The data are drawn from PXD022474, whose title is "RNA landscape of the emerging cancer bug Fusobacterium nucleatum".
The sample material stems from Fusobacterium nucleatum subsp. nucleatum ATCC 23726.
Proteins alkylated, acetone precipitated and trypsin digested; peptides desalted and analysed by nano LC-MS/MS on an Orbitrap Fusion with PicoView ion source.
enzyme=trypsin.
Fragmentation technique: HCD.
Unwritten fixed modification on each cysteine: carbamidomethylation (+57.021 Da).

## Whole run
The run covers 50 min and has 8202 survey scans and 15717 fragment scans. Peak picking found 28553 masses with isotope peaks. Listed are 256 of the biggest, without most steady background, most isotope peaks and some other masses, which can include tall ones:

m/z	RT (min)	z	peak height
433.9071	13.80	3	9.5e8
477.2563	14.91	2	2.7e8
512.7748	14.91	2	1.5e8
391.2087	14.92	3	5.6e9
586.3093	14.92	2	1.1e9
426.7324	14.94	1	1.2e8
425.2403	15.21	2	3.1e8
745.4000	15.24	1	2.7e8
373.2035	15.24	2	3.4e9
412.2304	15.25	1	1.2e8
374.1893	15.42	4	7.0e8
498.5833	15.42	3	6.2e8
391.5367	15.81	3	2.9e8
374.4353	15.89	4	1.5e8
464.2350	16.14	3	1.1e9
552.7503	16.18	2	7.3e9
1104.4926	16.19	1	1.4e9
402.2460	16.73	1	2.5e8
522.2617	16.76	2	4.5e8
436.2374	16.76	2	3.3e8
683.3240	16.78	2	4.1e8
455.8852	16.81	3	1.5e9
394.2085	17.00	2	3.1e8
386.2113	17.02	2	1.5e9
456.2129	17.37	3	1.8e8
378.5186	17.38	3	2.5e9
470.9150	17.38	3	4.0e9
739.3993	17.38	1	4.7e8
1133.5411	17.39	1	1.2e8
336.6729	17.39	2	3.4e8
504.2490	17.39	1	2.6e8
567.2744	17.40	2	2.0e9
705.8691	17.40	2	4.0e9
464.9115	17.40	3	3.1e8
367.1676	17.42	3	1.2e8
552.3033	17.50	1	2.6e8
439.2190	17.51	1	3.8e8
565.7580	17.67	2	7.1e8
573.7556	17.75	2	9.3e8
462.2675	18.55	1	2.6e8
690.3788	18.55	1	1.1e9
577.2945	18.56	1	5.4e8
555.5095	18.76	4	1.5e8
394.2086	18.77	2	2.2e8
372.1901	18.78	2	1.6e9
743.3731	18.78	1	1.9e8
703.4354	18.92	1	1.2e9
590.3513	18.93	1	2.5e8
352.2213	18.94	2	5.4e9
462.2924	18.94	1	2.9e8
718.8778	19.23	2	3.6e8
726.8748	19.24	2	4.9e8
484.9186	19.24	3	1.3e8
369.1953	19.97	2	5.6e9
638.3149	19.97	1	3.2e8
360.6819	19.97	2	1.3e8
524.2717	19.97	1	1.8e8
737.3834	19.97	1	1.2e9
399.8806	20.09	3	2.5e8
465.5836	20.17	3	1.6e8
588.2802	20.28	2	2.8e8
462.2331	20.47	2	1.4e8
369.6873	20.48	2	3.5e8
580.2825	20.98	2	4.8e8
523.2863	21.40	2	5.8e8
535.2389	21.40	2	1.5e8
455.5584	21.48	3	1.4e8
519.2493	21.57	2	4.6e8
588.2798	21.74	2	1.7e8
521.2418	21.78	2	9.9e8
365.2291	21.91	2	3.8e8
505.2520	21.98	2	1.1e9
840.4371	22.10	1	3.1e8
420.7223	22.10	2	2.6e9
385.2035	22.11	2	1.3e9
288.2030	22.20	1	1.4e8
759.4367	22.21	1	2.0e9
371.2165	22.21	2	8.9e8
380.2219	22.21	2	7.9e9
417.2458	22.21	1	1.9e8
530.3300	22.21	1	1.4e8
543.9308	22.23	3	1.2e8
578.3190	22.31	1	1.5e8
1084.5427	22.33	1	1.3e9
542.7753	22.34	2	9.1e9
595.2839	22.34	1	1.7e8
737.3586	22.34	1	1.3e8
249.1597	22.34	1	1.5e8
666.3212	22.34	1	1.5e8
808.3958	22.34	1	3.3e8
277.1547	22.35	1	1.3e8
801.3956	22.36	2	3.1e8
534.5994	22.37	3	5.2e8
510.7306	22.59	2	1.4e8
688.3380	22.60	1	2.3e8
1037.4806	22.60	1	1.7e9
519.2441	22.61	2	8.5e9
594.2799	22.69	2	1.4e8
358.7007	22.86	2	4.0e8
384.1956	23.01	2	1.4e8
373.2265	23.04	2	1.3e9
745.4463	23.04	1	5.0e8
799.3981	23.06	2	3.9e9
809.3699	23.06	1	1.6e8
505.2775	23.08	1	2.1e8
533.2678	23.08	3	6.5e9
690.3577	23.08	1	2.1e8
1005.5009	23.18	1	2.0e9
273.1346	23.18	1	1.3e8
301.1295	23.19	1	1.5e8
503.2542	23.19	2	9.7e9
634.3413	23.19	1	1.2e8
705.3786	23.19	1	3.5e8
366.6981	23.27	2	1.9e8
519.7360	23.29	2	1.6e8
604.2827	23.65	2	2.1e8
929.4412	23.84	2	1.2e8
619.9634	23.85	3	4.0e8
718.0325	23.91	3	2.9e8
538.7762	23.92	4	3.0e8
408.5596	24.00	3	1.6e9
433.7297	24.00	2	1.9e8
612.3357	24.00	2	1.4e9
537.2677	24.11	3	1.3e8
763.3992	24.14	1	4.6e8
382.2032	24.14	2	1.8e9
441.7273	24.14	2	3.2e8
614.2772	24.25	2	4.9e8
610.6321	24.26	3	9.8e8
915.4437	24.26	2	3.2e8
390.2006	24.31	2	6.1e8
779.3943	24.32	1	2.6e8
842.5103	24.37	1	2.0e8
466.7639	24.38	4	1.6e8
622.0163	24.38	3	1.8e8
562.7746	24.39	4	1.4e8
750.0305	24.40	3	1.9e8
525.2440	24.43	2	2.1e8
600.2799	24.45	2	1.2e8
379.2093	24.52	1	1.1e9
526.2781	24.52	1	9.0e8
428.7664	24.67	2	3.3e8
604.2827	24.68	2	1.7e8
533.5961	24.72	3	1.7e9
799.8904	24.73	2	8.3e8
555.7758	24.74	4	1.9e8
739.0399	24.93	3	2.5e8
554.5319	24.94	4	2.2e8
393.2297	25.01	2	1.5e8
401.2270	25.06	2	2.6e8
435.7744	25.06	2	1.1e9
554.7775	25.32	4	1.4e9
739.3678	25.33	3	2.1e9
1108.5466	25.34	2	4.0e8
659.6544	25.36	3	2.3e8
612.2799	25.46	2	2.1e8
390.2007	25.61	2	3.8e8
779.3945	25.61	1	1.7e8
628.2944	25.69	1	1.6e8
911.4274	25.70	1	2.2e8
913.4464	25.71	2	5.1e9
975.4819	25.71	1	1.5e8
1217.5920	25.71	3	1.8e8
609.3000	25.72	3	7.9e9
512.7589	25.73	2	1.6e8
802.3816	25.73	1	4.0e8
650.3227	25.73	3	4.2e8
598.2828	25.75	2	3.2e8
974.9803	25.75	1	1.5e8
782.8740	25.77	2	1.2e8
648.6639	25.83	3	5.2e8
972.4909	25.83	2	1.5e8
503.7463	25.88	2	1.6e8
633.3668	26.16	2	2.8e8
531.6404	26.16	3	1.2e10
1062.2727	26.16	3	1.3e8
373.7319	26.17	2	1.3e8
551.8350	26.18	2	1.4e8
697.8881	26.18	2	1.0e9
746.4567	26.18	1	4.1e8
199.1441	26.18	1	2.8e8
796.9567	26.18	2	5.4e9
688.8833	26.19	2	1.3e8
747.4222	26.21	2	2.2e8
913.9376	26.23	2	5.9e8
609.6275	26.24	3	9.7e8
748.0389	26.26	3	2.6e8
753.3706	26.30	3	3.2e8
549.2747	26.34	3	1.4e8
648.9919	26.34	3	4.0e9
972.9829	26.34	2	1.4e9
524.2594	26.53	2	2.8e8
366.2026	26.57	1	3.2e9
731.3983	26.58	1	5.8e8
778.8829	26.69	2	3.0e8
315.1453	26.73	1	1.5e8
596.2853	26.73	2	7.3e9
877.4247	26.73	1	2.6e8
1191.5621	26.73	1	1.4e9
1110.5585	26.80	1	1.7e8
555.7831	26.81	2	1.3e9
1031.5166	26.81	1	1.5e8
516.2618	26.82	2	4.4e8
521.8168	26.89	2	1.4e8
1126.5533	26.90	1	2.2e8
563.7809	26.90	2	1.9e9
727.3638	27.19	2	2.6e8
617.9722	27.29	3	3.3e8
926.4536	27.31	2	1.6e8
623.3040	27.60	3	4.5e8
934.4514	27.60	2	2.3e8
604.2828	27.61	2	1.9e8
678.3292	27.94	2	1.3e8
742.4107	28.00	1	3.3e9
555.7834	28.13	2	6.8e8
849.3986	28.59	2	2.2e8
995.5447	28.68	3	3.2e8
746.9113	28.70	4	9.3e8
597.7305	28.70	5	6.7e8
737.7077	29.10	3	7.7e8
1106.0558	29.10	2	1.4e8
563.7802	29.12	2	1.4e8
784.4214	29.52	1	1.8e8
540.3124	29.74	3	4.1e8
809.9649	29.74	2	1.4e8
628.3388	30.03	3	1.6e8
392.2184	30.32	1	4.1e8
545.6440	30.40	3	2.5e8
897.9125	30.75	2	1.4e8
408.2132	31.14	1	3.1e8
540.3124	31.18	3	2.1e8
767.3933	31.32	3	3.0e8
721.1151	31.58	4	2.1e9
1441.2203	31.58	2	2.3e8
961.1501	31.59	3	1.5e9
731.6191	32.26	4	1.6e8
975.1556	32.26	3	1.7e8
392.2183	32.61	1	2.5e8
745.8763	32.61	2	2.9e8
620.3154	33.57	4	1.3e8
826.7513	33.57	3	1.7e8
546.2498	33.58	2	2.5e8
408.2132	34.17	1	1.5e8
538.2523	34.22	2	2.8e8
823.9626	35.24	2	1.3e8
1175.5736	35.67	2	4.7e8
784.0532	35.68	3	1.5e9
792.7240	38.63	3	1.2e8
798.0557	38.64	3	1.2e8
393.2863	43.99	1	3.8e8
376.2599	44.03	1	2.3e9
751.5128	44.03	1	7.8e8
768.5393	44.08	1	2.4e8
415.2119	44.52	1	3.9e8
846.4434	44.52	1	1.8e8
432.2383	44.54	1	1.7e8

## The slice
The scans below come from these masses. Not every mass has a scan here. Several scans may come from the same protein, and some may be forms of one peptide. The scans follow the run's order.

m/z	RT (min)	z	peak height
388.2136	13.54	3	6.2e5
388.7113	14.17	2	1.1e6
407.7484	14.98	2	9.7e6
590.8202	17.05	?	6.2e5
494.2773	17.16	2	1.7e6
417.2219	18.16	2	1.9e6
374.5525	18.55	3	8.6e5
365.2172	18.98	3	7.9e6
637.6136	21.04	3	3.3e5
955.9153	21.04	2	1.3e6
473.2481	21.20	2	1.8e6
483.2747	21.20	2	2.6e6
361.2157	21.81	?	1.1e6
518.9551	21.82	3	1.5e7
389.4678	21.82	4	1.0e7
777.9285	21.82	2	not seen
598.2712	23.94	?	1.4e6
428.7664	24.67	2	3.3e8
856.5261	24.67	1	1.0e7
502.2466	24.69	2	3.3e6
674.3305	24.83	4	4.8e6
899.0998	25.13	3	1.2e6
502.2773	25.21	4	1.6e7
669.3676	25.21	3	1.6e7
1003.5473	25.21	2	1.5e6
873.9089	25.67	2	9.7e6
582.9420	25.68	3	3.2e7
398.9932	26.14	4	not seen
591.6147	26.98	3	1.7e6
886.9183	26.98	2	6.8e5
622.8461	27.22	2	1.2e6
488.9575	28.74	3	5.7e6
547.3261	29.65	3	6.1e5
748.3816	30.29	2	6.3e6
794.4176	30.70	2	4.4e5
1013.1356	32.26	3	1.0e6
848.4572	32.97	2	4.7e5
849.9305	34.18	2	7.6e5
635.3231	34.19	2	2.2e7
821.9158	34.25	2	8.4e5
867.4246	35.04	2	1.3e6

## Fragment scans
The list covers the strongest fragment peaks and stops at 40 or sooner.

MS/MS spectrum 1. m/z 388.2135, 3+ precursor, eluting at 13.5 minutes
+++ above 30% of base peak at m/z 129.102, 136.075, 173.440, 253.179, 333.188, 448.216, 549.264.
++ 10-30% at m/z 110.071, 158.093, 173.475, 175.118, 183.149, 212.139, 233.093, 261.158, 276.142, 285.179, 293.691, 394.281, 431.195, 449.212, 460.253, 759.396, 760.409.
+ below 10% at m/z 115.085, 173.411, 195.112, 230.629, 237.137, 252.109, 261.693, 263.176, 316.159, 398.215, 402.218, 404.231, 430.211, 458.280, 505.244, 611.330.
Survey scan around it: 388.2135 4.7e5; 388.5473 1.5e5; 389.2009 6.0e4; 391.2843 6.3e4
Labelled peaks:
175.12: y1 +R
333.19: y3 +GT
448.22: y4 +N[Deamidated]
549.26: y5 +T
759.40: y7 +PI
276.14: b2 +KM[Oxidation]
404.23: b3 +K
158.09: y1-NH3
316.16: y3-NH3
430.21: y4-H2O
431.20: y4-NH3
212.14: b2-CH4SO
Peptide candidates:
1. KM[Oxidation]KPITN[Deamidated]GTR	firm, 99%

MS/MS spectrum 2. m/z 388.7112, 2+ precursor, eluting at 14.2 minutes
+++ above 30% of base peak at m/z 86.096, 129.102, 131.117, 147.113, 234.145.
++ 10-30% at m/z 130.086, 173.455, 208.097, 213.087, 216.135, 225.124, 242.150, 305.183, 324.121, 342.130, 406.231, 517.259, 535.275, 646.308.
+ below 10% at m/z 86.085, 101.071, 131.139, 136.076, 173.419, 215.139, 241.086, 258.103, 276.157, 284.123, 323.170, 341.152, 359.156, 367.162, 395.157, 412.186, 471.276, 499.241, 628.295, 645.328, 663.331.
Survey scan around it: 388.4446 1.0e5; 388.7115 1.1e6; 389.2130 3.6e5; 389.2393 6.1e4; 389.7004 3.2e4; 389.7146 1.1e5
Labelled peaks:
147.11: y1 +K
234.15: y2 +S
305.18: y3 +A
406.23: y4 +T
535.28: y5 +E
663.33: y6 +Q
242.15: b2 +LQ
129.10: y1-H2O
130.09: y1-NH3
216.14: y2-H2O
517.26: y5-H2O
645.33: y6-H2O
646.31: y6-NH3
225.12: b2-NH3
359.16: internal QET
86.10: imm(L/I)
101.07: imm(Q)
Peptide candidates:
1. LQETASK	firm, 99%

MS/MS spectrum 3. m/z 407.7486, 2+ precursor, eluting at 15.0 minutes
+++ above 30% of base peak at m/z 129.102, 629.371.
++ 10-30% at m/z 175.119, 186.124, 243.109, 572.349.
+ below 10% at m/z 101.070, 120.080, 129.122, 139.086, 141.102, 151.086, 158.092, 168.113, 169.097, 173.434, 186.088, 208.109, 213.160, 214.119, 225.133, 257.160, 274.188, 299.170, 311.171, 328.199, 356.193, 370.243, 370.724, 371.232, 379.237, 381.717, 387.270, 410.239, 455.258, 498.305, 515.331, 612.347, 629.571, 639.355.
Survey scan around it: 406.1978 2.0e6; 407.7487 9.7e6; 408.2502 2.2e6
Labelled peaks:
175.12: y1 +R
274.19: y2 +V
387.27: y3 +L
515.33: y4 +Q
572.35: y5 +G
629.37: y6 +G
379.24: y7++ +K
186.12: b2 +GK
158.09: y1-NH3
257.16: y2-NH3
370.24: y3-NH3
498.31: y4-NH3
612.35: y6-NH3
370.72: y7-NH3++
168.11: b2-H2O
169.10: b2-NH3
225.13: b3-H2O
186.09: internal GQ
213.16: internal LV
243.11: internal GGQ
299.17: internal GQL
356.19: internal GGQL
101.07: imm(Q)
Peptide candidates:
1. GKGGQLVR	firm, 99%

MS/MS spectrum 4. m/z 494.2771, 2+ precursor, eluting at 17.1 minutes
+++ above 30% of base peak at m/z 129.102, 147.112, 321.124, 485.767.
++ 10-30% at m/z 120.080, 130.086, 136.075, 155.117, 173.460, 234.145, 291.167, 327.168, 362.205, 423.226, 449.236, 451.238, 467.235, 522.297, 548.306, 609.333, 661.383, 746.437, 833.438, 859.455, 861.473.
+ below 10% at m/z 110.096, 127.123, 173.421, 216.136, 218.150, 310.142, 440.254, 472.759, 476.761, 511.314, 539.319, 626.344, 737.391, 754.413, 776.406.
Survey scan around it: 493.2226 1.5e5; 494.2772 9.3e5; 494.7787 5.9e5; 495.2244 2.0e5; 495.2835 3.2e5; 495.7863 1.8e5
Labelled peaks:
147.11: y1 +K
234.15: y2 +S
291.17: y3 +G
362.21: y4 +A
449.24: y5 +S
548.31: y6 +V
661.38: y7 +I
776.41: y8 +D
833.44: y9 +G
155.12: b1 +[Delta:H(2)C(2)]-K
327.17: b3 +GD
440.25: b4 +I
539.32: b5 +V
626.34: b6 +S
754.41: b8 +AG
129.10: y1-H2O
130.09: y1-NH3
216.14: y2-H2O
310.14: b3-NH3
423.23: b4-NH3
522.30: b5-NH3
609.33: b6-NH3
737.39: b8-NH3
127.12: a1
485.77: precursor-NH3++
Peptide candidates:
1. [Delta:H(2)C(2)]-KGDIVSAGSK	good, 90%

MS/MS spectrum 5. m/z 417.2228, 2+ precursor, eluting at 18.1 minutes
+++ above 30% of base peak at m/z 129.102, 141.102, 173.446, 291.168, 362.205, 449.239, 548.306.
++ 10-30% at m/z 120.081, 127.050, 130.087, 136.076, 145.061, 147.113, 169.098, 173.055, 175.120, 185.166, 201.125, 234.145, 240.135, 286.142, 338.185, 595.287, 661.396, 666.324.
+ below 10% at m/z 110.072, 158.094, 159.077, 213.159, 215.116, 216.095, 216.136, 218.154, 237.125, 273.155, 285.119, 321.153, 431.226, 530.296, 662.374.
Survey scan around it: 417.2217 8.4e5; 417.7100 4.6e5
Compared with scan 4, this peptide measures about 154.11 Da lighter. Shared peaks include that scan's y1, y2, y3, y4, y5, y6 and y7. Shifted by that mass: that scan's b3 to 173.06 (b2 here), b4 to 286.14 (b3 here).
Labelled peaks:
147.11: y1 +K
234.15: y2 +S
291.17: y3 +G
362.21: y4 +A
449.24: y5 +S
548.31: y6 +V
661.40: y7 +I
173.06: b2 +GD
286.14: b3 +I
129.10: y1-H2O
130.09: y1-NH3
216.14: y2-H2O
273.16: y3-H2O
431.23: y5-H2O
530.30: y6-H2O
145.06: a2
159.08: internal SA
185.17: internal IV-CO
213.16: internal IV
Peptide candidates:
1. GDIVSAGSK	firm, 99%

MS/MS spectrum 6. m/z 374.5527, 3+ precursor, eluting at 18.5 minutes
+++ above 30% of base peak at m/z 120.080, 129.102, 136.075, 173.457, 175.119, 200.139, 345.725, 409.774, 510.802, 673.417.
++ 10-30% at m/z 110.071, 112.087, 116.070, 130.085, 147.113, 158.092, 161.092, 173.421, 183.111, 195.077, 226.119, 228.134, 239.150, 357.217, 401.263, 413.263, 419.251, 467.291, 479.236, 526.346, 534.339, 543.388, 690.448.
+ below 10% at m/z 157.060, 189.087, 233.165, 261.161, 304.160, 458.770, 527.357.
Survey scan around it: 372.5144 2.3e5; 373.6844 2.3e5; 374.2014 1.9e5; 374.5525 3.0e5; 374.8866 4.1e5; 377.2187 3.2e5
Labelled peaks:
175.12: y1 +R
690.45: y5
345.73: y5++
409.77: y6++ +K
467.29: y7++ +D
510.80: y8++ +S
189.09: b2 +TS
158.09: y1-NH3
413.26: y3-NH3
526.35: y4-NH3
673.42: y5-NH3
401.26: y6-NH3++
458.77: y7-NH3++
161.09: a2
233.17: internal FI-CO
261.16: internal FI
112.09: imm(R-NH3)
120.08: imm(F)
Peptide candidates:
1. TSDKFIVRR	firm, 99%

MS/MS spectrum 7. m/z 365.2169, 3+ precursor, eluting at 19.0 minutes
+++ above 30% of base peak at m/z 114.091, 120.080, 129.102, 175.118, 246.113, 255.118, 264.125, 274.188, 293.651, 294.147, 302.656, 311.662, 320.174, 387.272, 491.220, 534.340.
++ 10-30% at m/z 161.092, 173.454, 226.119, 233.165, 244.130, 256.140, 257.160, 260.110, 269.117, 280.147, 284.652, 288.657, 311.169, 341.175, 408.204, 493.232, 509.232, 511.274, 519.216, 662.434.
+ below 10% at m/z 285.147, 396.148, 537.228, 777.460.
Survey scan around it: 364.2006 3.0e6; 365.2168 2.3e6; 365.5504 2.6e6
Labelled peaks:
175.12: y1 +R
274.19: y2 +V
387.27: y3 +I
534.34: y4 +F
662.43: y5 +K
777.46: y6 +D
257.16: y2-NH3
120.08: imm(F)
Peptide candidates:
1. KTSDKFIVR	firm, 99%

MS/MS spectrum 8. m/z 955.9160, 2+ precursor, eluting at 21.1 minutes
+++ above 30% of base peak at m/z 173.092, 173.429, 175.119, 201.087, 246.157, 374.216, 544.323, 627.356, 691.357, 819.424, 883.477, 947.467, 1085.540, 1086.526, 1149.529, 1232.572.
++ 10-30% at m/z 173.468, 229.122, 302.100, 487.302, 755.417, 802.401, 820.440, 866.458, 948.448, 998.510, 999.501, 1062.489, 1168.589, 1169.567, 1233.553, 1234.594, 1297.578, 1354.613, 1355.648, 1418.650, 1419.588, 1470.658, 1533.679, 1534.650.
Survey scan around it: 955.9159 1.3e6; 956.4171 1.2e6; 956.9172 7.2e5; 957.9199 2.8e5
Labelled peaks:
175.12: y1 +R
246.16: y2 +A
374.22: y3 +Q
487.30: y4 +L
544.32: y5 +G
691.36: y6 +M[Oxidation]
819.42: y7 +Q
947.47: y8 +Q
1062.49: y9 +D
1149.53: y10 +S
201.09: b2 +AE
627.36: y6-CH4SO
755.42: y7-CH4SO
802.40: y7-NH3
883.48: y8-CH4SO
998.51: y9-CH4SO
1085.54: y10-CH4SO
1232.57: y11-CH4SO
173.09: a2
302.10: internal DGE
Peptide candidates:
1. AEIDGEM[Oxidation]SDQQM[Oxidation]GLQAR	firm, 99%

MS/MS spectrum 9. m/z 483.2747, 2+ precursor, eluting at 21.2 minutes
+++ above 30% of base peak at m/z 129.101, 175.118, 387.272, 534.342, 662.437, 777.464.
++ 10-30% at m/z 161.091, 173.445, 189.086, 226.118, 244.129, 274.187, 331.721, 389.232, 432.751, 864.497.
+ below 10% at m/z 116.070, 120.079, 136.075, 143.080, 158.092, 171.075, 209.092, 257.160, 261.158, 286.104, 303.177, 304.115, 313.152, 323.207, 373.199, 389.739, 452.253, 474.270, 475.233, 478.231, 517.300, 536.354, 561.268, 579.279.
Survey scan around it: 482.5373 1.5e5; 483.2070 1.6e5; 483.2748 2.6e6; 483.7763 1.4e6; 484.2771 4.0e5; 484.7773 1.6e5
Compared with scan 7, the neutral mass is about 128.09 Da lighter. Shared peaks include scan 7's y1, y2, y3, y4, y5 and y6.
Labelled peaks:
175.12: y1 +R
274.19: y2 +V
387.27: y3 +I
534.34: y4 +F
662.44: y5 +K
331.72: y5++
777.46: y6 +D
389.23: y6++
864.50: y7 +S
432.75: y7++
189.09: b2 +TS
304.12: b3 +D
579.28: b5 +KF
158.09: y1-NH3
257.16: y2-NH3
323.21: y5-NH3++
171.08: b2-H2O
286.10: b3-H2O
561.27: b5-H2O
161.09: a2
474.27: precursor-H2O++
244.13: internal DK
261.16: internal FI
478.23: internal SDKF
120.08: imm(F)
Peptide candidates:
1. TSDKFIVR	firm, 99%

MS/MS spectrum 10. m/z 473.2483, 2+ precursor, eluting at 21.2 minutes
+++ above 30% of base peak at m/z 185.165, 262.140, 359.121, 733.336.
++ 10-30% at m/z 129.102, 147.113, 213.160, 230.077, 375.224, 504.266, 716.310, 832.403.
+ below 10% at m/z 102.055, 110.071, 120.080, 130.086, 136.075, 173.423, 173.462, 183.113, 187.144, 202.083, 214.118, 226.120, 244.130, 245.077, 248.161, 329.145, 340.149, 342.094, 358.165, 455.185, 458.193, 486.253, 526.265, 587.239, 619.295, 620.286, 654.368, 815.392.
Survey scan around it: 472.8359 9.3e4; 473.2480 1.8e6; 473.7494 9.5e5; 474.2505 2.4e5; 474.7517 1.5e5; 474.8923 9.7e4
Labelled peaks:
147.11: y1 +K
262.14: y2 +D
375.22: y3 +L
504.27: y4 +E
619.30: y5 +D
733.34: y6 +N
832.40: y7 +V
213.16: b2 +LV
129.10: y1-H2O
130.09: y1-NH3
244.13: y2-H2O
486.25: y4-H2O
716.31: y6-NH3
358.17: y6-H2O++
185.17: a2
202.08: internal ND-CO
214.12: internal VN
230.08: internal ND
245.08: internal DE
329.15: internal VND
359.12: internal NDE
102.06: imm(E)
Peptide candidates:
1. LVNDELDK	firm, 99%

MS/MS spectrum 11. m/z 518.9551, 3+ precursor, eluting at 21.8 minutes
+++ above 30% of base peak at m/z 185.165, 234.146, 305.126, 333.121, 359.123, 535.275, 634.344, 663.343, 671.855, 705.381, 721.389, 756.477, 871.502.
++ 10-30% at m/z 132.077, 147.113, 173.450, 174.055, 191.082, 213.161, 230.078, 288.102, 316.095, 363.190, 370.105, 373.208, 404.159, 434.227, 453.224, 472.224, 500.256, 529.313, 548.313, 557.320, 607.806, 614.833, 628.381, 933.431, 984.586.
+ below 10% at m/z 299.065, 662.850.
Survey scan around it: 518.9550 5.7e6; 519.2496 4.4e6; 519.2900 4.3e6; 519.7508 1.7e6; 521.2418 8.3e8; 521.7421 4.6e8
Compared with scan 10, this peptide measures about 609.36 Da heavier. Shared peaks include that scan's b2 and y1. Moved by the same mass: scan 10's y2 to 871.50 (y7 here), y3 to 984.59 (y8 here).
Labelled peaks:
147.11: y1 +K
373.21: y3 +PE
529.31: y4 +R
628.38: y5 +V
756.48: y6 +K
871.50: y7 +D
984.59: y8 +L
557.32: y9++ +E
614.83: y10++ +D
671.86: y11++ +N
721.39: y12++ +V
213.16: b2 +LV
548.31: y9-H2O++
662.85: y11-H2O++
663.34: y11-NH3++
185.17: a2
230.08: internal ND
359.12: internal NDE
Peptide candidates:
1. LVNDELDKVRPEK	firm, 99%

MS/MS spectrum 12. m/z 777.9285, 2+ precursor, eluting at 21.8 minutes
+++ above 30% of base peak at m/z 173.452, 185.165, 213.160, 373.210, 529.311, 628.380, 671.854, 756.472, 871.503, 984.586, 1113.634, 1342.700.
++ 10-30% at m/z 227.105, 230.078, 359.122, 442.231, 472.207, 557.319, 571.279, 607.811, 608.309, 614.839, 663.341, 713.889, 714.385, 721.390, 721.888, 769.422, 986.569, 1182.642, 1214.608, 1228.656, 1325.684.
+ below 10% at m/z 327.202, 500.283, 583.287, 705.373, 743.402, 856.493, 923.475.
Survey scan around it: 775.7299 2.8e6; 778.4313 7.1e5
The same neutral mass as scan 11, at another charge and at about the same time. Shared peaks include that scan's y5, y6, y7, y8, y9++, y10++, y11++ and y12++.
Labelled peaks:
373.21: y3 +PEK
529.31: y4 +R
628.38: y5 +V
756.47: y6 +K
871.50: y7 +D
984.59: y8 +L
1113.63: y9 +E
557.32: y9++
1228.66: y10 +D
614.84: y10++
1342.70: y11 +N
671.85: y11++
721.39: y12++ +V
213.16: b2 +LV
327.20: b3 +N
442.23: b4 +D
571.28: b5 +E
1182.64: b10
1325.68: y11-NH3
663.34: y11-NH3++
185.17: a2
769.42: precursor-NH3++
227.11: internal PE
230.08: internal ND
359.12: internal NDE
472.21: internal NDEL
721.89: y12++ isotope
Peptide candidates:
1. LVNDELDKVRPEK	firm, 99%

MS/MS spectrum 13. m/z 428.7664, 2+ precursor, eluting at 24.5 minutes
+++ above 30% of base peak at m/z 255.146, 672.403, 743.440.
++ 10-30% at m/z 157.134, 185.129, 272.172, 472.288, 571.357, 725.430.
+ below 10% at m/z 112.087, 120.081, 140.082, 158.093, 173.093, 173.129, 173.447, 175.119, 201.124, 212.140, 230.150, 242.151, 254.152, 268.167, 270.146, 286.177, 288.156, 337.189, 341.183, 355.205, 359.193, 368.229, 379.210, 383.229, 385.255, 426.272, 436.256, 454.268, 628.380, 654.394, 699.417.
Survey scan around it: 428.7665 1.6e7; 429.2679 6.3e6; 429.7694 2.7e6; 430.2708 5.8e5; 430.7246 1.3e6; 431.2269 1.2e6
Labelled peaks:
175.12: y1 +R
672.40: y6
743.44: y7 +A
185.13: b2 +LA
158.09: y1-NH3
654.39: y6-H2O
725.43: y7-H2O
157.13: a2
112.09: imm(R-NH3)
Peptide candidates:
1. LAVGIDIR	good, 90%

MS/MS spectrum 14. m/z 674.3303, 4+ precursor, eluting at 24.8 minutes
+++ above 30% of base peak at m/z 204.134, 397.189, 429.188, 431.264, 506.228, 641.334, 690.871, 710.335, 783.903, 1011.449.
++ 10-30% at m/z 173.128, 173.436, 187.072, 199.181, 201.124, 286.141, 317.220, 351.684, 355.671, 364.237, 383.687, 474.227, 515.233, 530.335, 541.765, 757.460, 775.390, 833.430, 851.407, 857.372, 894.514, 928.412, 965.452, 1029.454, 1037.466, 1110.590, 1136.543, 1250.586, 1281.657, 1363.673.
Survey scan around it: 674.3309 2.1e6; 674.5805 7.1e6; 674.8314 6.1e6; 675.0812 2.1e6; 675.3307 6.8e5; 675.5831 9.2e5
Labelled peaks:
204.13: y2 +GK
317.22: y3 +I
431.26: y4 +N
530.34: y5 +V
757.46: y7 +NL
894.51: y8 +H
1110.59: y10 +SE
1281.66: y12 +GN
641.33: y12++
690.87: y13++ +V
783.90: y15++ +GE
833.43: y16++ +V
364.24: b3 +LIH
710.34: b6 +GEC
355.67: b6++
857.37: b7 +M[Oxidation]
429.19: b7++
928.41: b8 +A
1029.45: b9 +T
515.23: b9++
775.39: y15-NH3++
965.45: b9-CH4SO
1011.45: b9-H2O
506.23: b9-H2O++
1250.59: b12-CH4SO
199.18: a2
173.13: internal TV-CO
187.07: internal GE
201.12: internal TV
286.14: internal VGE
Peptide candidates:
1. LIHGECM[Oxidation]ATVGEVGNSEHNLVNIGK	tentative, 50%
2. LIHGECM[Oxidation]ATVGEVGNSEHNLVNLGK	tentative, 50%
These differ only by I and L, which have the same mass.

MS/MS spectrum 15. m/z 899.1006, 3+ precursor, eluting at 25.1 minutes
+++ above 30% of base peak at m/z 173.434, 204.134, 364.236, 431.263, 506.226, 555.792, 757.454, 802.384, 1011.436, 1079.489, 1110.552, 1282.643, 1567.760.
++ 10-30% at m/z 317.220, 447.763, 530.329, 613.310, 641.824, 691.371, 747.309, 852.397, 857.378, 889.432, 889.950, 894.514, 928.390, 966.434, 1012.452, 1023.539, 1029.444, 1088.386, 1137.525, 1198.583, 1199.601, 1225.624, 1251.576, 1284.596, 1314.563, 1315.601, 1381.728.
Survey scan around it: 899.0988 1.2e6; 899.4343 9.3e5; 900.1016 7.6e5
Labelled peaks:
204.13: y2 +GK
317.22: y3 +I
431.26: y4 +N
530.33: y5 +V
757.45: y7 +NL
894.51: y8 +H
447.76: y8++
1023.54: y9 +E
555.79: y10++ +S
1225.62: y11 +N[Deamidated]
613.31: y11++
1282.64: y12 +G
641.82: y12++
1381.73: y13 +V
1567.76: y15 +GE
364.24: b3 +LIH
857.38: b7
928.39: b8 +A
1029.44: b9 +T
1314.56: b12 +VGE
1011.44: b9-H2O
506.23: b9-H2O++
Peptide candidates:
1. LIHGECM[Oxidation]ATVGEVGN[Deamidated]SEHNLVNIGK	fair, 80%
2. LIHGECM[Oxidation]ATVGEVGN[Deamidated]SEHNLVNLGK	speculative, 15%
These differ only by I and L, which have the same mass.

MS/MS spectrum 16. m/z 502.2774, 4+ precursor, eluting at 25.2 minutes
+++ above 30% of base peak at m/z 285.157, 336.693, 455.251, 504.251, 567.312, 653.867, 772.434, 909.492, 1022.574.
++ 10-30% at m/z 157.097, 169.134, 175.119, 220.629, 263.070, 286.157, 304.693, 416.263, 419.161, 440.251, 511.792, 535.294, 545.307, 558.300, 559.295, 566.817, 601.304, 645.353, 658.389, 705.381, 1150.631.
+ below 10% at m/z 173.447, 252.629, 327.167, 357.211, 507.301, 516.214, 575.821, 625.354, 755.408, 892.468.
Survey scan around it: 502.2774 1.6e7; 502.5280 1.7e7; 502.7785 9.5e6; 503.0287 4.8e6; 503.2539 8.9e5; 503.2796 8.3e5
Labelled peaks:
175.12: y1 +R
416.26: y3 +LQ
545.31: y4 +E
658.39: y5 +I
772.43: y6 +N
909.49: y7 +H
455.25: y7++
1022.57: y8 +I
511.79: y8++
1150.63: y9 +Q
575.82: y9++
625.35: y10++ +V
653.87: y11++ +G
357.21: b3 +LKD
504.25: b4 +M[Oxidation]
252.63: b4++
601.30: b5 +P
755.41: y6-NH3
892.47: y7-NH3
566.82: y9-H2O++
567.31: y9-NH3++
645.35: y11-NH3++
440.25: b4-CH4SO
157.10: internal VG
263.07: internal DM[Oxidation]
285.16: internal GVQ
Peptide candidates:
1. LKDM[Oxidation]PVGVQIHNIELQR	firm, 99%

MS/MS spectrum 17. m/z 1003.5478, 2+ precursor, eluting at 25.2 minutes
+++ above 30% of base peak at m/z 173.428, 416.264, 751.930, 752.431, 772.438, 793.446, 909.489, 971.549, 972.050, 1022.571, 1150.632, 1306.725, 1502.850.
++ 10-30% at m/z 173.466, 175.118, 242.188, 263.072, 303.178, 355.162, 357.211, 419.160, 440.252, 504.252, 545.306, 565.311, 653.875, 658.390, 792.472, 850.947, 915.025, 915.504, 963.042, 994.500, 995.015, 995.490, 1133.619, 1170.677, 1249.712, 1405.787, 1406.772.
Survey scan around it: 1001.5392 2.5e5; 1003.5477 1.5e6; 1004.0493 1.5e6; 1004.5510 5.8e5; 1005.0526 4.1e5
The same neutral mass as scan 16, at another charge and at about the same time. Shared peaks include scan 16's y3, y4, y5, y6, y7, y8, y9 and y11++.
Labelled peaks:
175.12: y1 +R
303.18: y2 +Q
416.26: y3 +L
545.31: y4 +E
658.39: y5 +I
772.44: y6 +N
909.49: y7 +H
1022.57: y8 +I
1150.63: y9 +Q
1249.71: y10 +V
1306.73: y11 +G
653.88: y11++
1405.79: y12 +V
1502.85: y13 +P
751.93: y13++
242.19: b2 +LK
357.21: b3 +D
504.25: b4 +M[Oxidation]
1133.62: y9-NH3
440.25: b4-CH4SO
971.55: precursor-CH4SO++
995.02: precursor-NH3++
263.07: internal DM[Oxidation]
752.43: y13++ isotope
972.05: precursor-CH4SO++ isotope
Peptide candidates:
1. LKDM[Oxidation]PVGVQIHNIELQR	firm, 99%

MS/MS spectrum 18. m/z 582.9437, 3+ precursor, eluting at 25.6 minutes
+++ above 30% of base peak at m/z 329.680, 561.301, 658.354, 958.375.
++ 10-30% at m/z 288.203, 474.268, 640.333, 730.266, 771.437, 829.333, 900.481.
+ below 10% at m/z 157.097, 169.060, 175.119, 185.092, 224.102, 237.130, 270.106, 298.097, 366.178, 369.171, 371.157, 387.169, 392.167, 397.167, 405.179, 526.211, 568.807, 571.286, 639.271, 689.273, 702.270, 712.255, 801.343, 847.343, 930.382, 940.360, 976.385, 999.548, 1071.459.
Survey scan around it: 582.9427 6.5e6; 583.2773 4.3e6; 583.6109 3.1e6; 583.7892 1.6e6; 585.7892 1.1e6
Labelled peaks:
175.12: y1 +R
288.20: y2 +L
474.27: y4 +GE
561.30: y5 +S
658.35: y6 +P
329.68: y6++
771.44: y7 +L
900.48: y8 +E
999.55: y9 +V
568.81: y10++ +H
847.34: b7
976.39: b8 +E
169.06: b2-H2O
270.11: b3-H2O
730.27: b6-H2O
829.33: b7-H2O
958.38: b8-H2O
1071.46: b9-H2O
157.10: internal PS-CO
185.09: internal PS
298.10: internal CH
366.18: internal HVE
371.16: internal PSGE
397.17: internal CHV
526.21: internal CHVE
Peptide candidates:
1. EGTYCHVELPSGELR	firm, 99%

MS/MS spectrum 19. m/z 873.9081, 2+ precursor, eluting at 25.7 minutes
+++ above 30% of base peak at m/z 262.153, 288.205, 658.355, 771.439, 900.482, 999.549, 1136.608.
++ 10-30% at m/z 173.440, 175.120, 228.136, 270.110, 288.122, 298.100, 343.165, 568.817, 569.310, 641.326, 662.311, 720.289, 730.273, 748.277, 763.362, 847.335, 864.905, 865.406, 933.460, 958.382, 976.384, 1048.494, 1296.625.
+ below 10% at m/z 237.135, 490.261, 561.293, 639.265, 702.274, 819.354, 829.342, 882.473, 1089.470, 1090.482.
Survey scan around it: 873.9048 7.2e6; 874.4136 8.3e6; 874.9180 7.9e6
Same neutral mass as scan 18, in a different charge state and at about the same time. Recurring here: that scan's y1, y2, y5, y6, y7, y8, y9 and y10++.
Labelled peaks:
175.12: y1 +R
288.21: y2 +L
561.29: y5 +SGE
658.36: y6 +P
771.44: y7 +L
900.48: y8 +E
999.55: y9 +V
1136.61: y10 +H
568.82: y10++
1296.63: y11 +C
288.12: b3 +EGT
748.28: b6 +YCH
847.34: b7 +V
976.38: b8 +E
1089.47: b9 +L
641.33: y6-NH3
882.47: y8-H2O
270.11: b3-H2O
730.27: b6-H2O
829.34: b7-H2O
958.38: b8-H2O
819.35: a7
864.91: precursor-H2O++
865.41: precursor-NH3++
237.14: internal HV
298.10: internal CH
1090.48: b9 isotope
Peptide candidates:
1. EGTYCHVELPSGELR	firm, 99%

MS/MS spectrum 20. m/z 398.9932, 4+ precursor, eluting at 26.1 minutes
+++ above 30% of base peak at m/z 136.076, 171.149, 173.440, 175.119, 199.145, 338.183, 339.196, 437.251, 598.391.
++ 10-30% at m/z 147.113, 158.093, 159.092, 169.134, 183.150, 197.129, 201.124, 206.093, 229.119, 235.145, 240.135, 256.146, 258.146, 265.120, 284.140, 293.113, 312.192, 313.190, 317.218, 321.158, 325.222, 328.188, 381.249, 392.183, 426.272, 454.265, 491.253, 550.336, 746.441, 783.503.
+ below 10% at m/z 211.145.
Labelled peaks:
147.11: y1 +K
317.22: y3 +GI
598.39: y6 +PAL
783.50: y8 +GK
313.19: b3 +KSP
426.27: b4 +L
159.09: imm(W)
Peptide candidates:
1. KSPLTPWGKPALGIK	good, 90%

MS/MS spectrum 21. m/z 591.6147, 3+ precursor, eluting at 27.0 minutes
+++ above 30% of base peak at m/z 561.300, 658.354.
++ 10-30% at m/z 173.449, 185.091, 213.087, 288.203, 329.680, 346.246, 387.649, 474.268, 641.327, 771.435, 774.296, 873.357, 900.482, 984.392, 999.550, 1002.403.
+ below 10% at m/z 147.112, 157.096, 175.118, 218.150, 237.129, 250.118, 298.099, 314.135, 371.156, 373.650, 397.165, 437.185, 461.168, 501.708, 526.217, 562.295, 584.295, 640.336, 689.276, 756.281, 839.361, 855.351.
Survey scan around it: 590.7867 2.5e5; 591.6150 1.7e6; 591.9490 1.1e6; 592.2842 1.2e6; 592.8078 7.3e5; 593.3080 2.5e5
Against scan 18, this peptide measures about 26.01 Da heavier. Shared peaks include scan 18's y2, y4, y5, y6, y6++, y7, y8 and y9. Shifted by that mass: scan 18's b7 to 873.36, b8 to 1002.40.
Labelled peaks:
175.12: y1 +R
288.20: y2 +L
474.27: y4 +GE
561.30: y5 +S
658.35: y6 +P
329.68: y6++
771.44: y7 +L
900.48: y8 +E
999.55: y9 +V
213.09: b2 +[Delta:H(2)C(2)]-EG
314.14: b3 +T
774.30: b6 +YCH
387.65: b6++
873.36: b7 +V
437.19: b7++
1002.40: b8 +E
501.71: b8++
640.34: y6-H2O
641.33: y6-NH3
756.28: b6-H2O
855.35: b7-H2O
984.39: b8-H2O
185.09: a2
298.10: internal CH
371.16: internal PSGE
397.17: internal CHV
Peptide candidates:
1. [Delta:H(2)C(2)]-EGTYCHVELPSGELR	good, 85%

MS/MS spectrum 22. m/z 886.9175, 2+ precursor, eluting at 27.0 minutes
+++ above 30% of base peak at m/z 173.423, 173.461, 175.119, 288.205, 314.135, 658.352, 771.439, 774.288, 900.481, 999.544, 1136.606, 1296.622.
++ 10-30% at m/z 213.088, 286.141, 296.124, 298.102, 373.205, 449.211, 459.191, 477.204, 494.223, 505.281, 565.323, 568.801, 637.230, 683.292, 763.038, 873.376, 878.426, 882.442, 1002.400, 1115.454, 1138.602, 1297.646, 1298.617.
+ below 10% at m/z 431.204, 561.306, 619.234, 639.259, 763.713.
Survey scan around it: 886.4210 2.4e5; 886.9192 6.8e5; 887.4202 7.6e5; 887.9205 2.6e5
The same neutral mass as scan 21, at another charge and at about the same time. The peaks in common include scan 21's b8, y1, y2, y5, y6, y7, y8 and y9.
Labelled peaks:
175.12: y1 +R
288.21: y2 +L
561.31: y5 +SGE
658.35: y6 +P
771.44: y7 +L
900.48: y8 +E
999.54: y9 +V
1136.61: y10 +H
568.80: y10++
1296.62: y11 +C
213.09: b2 +[Delta:H(2)C(2)]-EG
314.14: b3 +T
477.20: b4 +Y
637.23: b5 +C
774.29: b6 +H
1002.40: b8 +VE
296.12: b3-H2O
459.19: b4-H2O
286.14: a3
Peptide candidates:
1. [Delta:H(2)C(2)]-EGTYCHVELPSGELR	good, 90%

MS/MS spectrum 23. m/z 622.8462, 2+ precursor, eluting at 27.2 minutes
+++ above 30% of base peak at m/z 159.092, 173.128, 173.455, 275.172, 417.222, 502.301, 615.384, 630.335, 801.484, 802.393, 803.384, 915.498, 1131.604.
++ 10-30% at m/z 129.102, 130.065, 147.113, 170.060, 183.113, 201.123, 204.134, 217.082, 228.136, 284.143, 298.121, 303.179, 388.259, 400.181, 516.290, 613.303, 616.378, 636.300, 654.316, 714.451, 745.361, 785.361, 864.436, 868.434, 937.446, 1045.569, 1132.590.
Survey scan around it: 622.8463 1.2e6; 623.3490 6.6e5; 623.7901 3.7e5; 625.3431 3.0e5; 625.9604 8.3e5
Labelled peaks:
147.11: y1 +K
204.13: y2 +G
275.17: y3 +A
388.26: y4 +L
502.30: y5 +N
615.38: y6 +I
714.45: y7 +V
801.48: y8 +S
1131.60: y11 +SEN
201.12: b2 +IS
129.10: y1-H2O
183.11: b2-H2O
173.13: a2
Peptide candidates:
1. ISENSVINLAGK	firm, 99%

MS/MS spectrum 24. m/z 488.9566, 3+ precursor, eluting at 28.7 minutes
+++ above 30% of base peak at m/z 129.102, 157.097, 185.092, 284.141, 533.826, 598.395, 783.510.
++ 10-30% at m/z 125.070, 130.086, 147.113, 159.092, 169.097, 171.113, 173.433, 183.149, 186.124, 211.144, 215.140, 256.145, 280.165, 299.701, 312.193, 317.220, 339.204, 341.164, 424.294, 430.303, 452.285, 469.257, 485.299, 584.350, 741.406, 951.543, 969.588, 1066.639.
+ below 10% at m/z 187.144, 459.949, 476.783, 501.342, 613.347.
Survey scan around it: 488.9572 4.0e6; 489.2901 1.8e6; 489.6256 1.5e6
Against scan 20, the neutral mass is about 128.10 Da lighter. Shared peaks include scan 20's y1, y3, y6 and y8. Shifted by that mass: that scan's b3 to 185.09 (b2 here).
Labelled peaks:
147.11: y1 +K
317.22: y3 +GI
430.30: y4 +L
501.34: y5 +A
598.40: y6 +P
299.70: y6++
783.51: y8 +GK
969.59: y9 +W
485.30: y9++
1066.64: y10 +P
533.83: y10++
584.35: y11++ +T
459.95: y13+++ +PL
185.09: b2 +SP
129.10: y1-H2O
130.09: y1-NH3
476.78: y9-NH3++
280.17: b3-H2O
157.10: a2
169.10: internal PA
171.11: internal LG
183.15: internal PL-CO
186.12: internal GK
187.14: internal LT-CO
211.14: internal PL
215.14: internal LT
256.15: internal PW-CO
284.14: internal PW
312.19: internal PLT
339.20: internal PALG
341.16: internal PWG
452.29: internal PALGI
469.26: internal PWGK
159.09: imm(W)
Peptide candidates:
1. SPLTPWGKPALGIK	firm, 99%

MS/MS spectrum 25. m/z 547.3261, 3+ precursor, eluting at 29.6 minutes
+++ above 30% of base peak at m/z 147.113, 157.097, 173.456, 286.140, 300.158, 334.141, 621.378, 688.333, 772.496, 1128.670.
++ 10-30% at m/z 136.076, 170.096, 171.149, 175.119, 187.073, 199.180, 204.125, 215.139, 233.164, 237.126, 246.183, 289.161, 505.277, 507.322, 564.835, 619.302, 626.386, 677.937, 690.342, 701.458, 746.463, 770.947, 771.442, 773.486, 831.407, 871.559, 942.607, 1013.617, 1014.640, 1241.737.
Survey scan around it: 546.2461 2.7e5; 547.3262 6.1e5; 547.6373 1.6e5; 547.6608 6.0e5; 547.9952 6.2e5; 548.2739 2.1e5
Labelled peaks:
147.11: y1 +K
246.18: y2 +V
701.46: y6
772.50: y7 +A
871.56: y8 +V
942.61: y9 +A
507.32: y10++ +A
1128.67: y11 +D
564.84: y11++
1241.74: y12 +I
621.38: y12++
770.95: y15++ +GEI
157.10: b2 +VG
286.14: b3 +E
300.16: internal GEI
771.44: y15++ isotope
Peptide candidates:
1. VGEIIDAAVAKDVIVK	firm, 99%

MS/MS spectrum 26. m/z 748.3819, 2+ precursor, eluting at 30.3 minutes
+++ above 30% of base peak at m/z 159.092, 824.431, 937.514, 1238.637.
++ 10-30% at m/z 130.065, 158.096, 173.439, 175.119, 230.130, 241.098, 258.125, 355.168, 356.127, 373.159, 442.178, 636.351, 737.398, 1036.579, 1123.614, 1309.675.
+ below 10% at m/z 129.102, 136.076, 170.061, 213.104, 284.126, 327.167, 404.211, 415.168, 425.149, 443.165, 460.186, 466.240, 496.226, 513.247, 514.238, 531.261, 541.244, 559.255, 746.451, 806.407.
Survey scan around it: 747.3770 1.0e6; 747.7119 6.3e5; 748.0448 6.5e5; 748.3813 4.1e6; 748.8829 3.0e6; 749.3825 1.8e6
Labelled peaks:
175.12: y1 +R
466.24: y3 +QY
636.35: y5 +GL
737.40: y6 +T
824.43: y7 +S
937.51: y8 +I
1036.58: y9 +V
1123.61: y10 +S
1238.64: y11 +D
1309.68: y12 +A
258.13: b2 +WA
460.19: b4 +DS
559.26: b5 +V
806.41: y7-H2O
404.21: y7-NH3++
442.18: b4-H2O
541.24: b5-H2O
230.13: a2
531.26: a5
136.08: imm(Y)
159.09: imm(W)
Peptide candidates:
1. WADSVISTGLQYR	firm, 99%

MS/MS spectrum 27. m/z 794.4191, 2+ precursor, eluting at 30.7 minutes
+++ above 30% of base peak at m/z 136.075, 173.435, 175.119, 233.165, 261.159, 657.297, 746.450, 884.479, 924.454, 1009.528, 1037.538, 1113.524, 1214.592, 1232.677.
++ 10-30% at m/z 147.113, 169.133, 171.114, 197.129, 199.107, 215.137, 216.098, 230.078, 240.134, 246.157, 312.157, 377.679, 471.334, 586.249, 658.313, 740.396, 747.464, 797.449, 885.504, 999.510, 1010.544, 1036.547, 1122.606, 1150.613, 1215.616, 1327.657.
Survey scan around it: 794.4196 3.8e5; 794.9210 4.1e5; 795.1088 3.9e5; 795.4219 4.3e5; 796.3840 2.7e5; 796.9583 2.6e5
Labelled peaks:
175.12: y1 +R
246.16: y2 +A
797.45: y7
884.48: y8 +S
999.51: y9 +D
1113.52: y10 +N
1214.59: y11 +T
1327.66: y12 +L
261.16: b2 +FL
233.17: a2
Peptide candidates:
1. FLLTNDSGPFHIAR	firm, 99%

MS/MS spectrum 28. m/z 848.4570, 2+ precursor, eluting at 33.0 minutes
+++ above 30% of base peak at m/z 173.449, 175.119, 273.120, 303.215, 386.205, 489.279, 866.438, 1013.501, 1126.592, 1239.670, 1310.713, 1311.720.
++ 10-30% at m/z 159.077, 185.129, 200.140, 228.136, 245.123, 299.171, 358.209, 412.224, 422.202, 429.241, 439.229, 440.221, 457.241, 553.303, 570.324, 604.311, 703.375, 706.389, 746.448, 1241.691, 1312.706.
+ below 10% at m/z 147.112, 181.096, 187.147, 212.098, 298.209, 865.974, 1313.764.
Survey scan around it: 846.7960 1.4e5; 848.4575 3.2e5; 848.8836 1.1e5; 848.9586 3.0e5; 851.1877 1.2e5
Labelled peaks:
175.12: y1 +R
303.22: y2 +K
489.28: y4 +GE
604.31: y5 +D
703.38: y6 +V
866.44: y7 +Y
1013.50: y8 +F
1126.59: y9 +L
1239.67: y10 +L
1310.71: y11 +A
159.08: b2 +SA
273.12: b3 +N
386.21: b4 +I
457.24: b5 +A
570.32: b6 +L
439.23: b5-H2O
553.30: b6-NH3
245.12: a3
358.21: a4
185.13: internal IA
200.14: internal NI-CO
228.14: internal NI
299.17: internal ANI
1311.72: y11 isotope
Peptide candidates:
1. SANIALLFYVDGEKR	firm, 99%

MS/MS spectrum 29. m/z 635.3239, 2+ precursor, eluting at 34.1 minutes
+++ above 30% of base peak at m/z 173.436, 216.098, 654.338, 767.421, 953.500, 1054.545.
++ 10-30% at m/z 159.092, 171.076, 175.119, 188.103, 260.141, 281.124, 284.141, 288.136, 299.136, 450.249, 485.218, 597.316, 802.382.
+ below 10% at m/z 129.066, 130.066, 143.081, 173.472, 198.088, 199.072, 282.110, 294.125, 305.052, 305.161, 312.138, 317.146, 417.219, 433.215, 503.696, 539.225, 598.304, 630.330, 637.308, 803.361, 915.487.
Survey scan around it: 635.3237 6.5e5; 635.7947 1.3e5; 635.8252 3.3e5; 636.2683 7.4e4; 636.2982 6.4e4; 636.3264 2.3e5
Labelled peaks:
175.12: y1 +R
450.25: y4 +GAF
597.32: y5 +F
654.34: y6 +G
767.42: y7 +I
953.50: y8 +W
1054.55: y9 +T
216.10: b2 +NT
317.15: b3 +T
305.16: y2-NH3
637.31: y6-NH3
198.09: b2-H2O
199.07: b2-NH3
299.14: b3-H2O
485.22: b4-H2O
598.30: b5-H2O
188.10: a2
129.07: internal GA
260.14: internal TW-CO
288.14: internal TW
159.09: imm(W)
Peptide candidates:
1. NTTWIGFGAFR	firm, 99%

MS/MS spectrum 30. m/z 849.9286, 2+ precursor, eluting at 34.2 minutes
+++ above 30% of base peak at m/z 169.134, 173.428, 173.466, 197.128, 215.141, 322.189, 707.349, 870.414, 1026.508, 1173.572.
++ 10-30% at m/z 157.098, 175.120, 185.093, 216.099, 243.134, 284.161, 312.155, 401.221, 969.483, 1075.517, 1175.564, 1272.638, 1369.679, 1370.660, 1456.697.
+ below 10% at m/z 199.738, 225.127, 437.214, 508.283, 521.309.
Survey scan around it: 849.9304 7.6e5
Labelled peaks:
175.12: y1 +R
322.19: y2 +F
437.21: y3 +D
707.35: y6 +GNV
870.41: y7 +Y
969.48: y8 +V
1026.51: y9 +G
1173.57: y10 +F
1272.64: y11 +V
1369.68: y12 +P
243.13: b2 +EI
225.13: b2-H2O
312.16: b3-H2O
508.28: b5-H2O
215.14: a2
157.10: internal GV
169.13: internal PV-CO
185.09: internal SP
197.13: internal PV
284.16: internal SPV
401.22: internal PVFG
Peptide candidates:
1. EISPVFGVYGNVDFR	tentative, 50%
2. ELSPVFGVYGNVDFR	tentative, 50%
These differ only by I and L, which have the same mass.

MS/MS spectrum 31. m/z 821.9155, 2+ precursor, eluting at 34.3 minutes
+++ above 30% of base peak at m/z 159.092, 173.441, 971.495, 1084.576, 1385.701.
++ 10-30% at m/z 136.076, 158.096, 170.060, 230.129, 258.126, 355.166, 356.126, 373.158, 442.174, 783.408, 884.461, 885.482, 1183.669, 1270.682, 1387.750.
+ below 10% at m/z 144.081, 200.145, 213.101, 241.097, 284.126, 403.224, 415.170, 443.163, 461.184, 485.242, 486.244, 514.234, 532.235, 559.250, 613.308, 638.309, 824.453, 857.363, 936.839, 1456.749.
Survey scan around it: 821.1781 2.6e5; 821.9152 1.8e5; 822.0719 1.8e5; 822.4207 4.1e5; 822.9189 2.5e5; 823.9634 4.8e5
Compared with scan 26, the neutral mass is about 147.07 Da heavier. Shared peaks include scan 26's b2 and b5. Shifted by that mass: scan 26's y3 to 613.31 (y4 here), y5 to 783.41 (y6 here), y6 to 884.46 (y7 here), y7 to 971.50 (y8 here), y8 to 1084.58 (y9 here).
Labelled peaks:
485.24: y3 +YRF
613.31: y4 +Q
783.41: y6 +GL
884.46: y7 +T
971.50: y8 +S
486.24: y8++
1084.58: y9 +I
1183.67: y10 +V
1270.68: y11 +S
1385.70: y12 +D
1456.75: y13 +A
258.13: b2 +WA
373.16: b3 +D
559.25: b5 +SV
442.17: b4-H2O
230.13: a2
136.08: imm(Y)
159.09: imm(W)
Peptide candidates:
1. WADSVISTGLQYRF	firm, 99%

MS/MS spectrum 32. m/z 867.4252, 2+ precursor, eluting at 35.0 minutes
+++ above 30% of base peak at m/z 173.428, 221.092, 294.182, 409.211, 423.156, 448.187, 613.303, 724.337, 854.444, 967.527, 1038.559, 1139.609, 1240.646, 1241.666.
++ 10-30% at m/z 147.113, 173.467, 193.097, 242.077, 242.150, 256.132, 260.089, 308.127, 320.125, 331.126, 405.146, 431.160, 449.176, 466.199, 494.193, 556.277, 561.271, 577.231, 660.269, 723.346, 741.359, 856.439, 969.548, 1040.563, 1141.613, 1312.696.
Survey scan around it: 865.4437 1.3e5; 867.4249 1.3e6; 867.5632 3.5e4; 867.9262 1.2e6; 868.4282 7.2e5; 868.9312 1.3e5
Labelled peaks:
147.11: y1 +K
294.18: y2 +F
409.21: y3 +D
556.28: y4 +F
613.30: y5 +G
741.36: y6 +Q
854.44: y7 +L
967.53: y8 +I
1038.56: y9 +A
1139.61: y10 +T
1240.65: y11 +T
221.09: b2 +YG
308.13: b3 +S
423.16: b4 +D
494.19: b5 +A
723.35: y6-H2O
724.34: y6-NH3
405.15: b4-H2O
577.23: b6-H2O
193.10: a2
242.08: internal GSD-H2O
242.15: internal LQ
260.09: internal GSD
320.13: internal GFD
331.13: internal GSDA
448.19: internal QGFD
Peptide candidates:
1. YGSDATTAILQGFDFK	firm, 99%

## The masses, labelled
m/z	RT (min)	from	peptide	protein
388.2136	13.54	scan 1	KM[Oxidation]KPITN[Deamidated]GTR	rplB
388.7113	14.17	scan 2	LQETASK	yhfE
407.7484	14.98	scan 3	GKGGQLVR	rplB
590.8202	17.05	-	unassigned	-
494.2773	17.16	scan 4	[Delta:H(2)C(2)]-KGDIVSAGSK	rplB
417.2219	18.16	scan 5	GDIVSAGSK	rplB
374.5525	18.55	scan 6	TSDKFIVRR	rplB
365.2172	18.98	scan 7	KTSDKFIVR	rplB
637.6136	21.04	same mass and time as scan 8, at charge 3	AEIDGEM[Oxidation]SDQQM[Oxidation]GLQAR	recA
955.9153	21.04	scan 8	AEIDGEM[Oxidation]SDQQM[Oxidation]GLQAR	recA
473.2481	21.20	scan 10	LVNDELDK	rplB
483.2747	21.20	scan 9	TSDKFIVR	rplB
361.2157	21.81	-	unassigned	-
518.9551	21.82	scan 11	LVNDELDKVRPEK	rplB
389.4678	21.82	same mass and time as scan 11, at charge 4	LVNDELDKVRPEK	rplB
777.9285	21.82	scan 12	LVNDELDKVRPEK	rplB
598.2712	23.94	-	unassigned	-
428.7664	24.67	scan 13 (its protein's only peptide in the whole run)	LAVGIDIR	FN1089 (rests on one peptide)
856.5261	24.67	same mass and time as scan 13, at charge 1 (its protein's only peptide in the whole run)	LAVGIDIR	FN1089 (rests on one peptide)
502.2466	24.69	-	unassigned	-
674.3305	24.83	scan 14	LIHGECM[Oxidation]ATVGEVGNSEHNLVNIGK (I or L uncertain)	rplB
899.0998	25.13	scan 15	LIHGECM[Oxidation]ATVGEVGN[Deamidated]SEHNLVNIGK (I or L uncertain)	rplB
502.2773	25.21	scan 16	LKDM[Oxidation]PVGVQIHNIELQR	rplB
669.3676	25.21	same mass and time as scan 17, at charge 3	LKDM[Oxidation]PVGVQIHNIELQR	rplB
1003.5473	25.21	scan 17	LKDM[Oxidation]PVGVQIHNIELQR	rplB
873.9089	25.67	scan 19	EGTYCHVELPSGELR	rplB
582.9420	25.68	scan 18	EGTYCHVELPSGELR	rplB
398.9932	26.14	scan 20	KSPLTPWGKPALGIK	rplB
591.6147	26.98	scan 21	[Delta:H(2)C(2)]-EGTYCHVELPSGELR	rplB
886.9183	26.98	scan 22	[Delta:H(2)C(2)]-EGTYCHVELPSGELR	rplB
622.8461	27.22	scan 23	ISENSVINLAGK	rfaQ
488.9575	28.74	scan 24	SPLTPWGKPALGIK	rplB
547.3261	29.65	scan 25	VGEIIDAAVAKDVIVK	recA
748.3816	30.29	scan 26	WADSVISTGLQYR	Serine protease (Q8R6D6)
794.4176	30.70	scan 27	FLLTNDSGPFHIAR	rfaQ
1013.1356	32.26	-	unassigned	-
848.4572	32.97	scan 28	SANIALLFYVDGEKR	rplB
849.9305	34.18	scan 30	EISPVFGVYGNVDFR (I or L uncertain)	Serine protease (Q8R6D6)
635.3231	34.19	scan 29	NTTWIGFGAFR	Serine protease (Q8R6D6)
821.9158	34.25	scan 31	WADSVISTGLQYRF	Serine protease (Q8R6D6)
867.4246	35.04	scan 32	YGSDATTAILQGFDFK	yhfE

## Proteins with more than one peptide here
- Scans 1, 3, 4, 5, 6, 7, 9, 10, 11, 12, 14, 15, 16, 17, 18, 19, 20, 21, 22, 24 and 28: 15 peptides of Large ribosomal subunit protein uL2 (rplB, Q8RIF8). These scans cover residues 5-14, 19-31, 88-102, 112-121, 132-156, 168-207, 244-258 and 263-272 of its 276 residues.
- Scans 2 and 32: 2 peptides of M42 glutamyl aminopeptidase (yhfE, D5RA41). These scans cover residues 277-283 and 296-311 of its 344 residues.
- Scans 8 and 25: 2 peptides of Protein RecA (recA, Q8RFY0). These scans cover residues 167-183 and 285-300 of its 378 residues.
- Scans 23 and 27: 2 peptides of Heptosyltransferase (rfaQ, D5RFS5). These scans cover residues 228-239 and 254-267 of its 335 residues.
- Scans 26, 29, 30 and 31: 4 peptides of Serine protease (FN1950, Q8R6D6). These scans cover residues 886-911 and 917-930 of its 930 residues.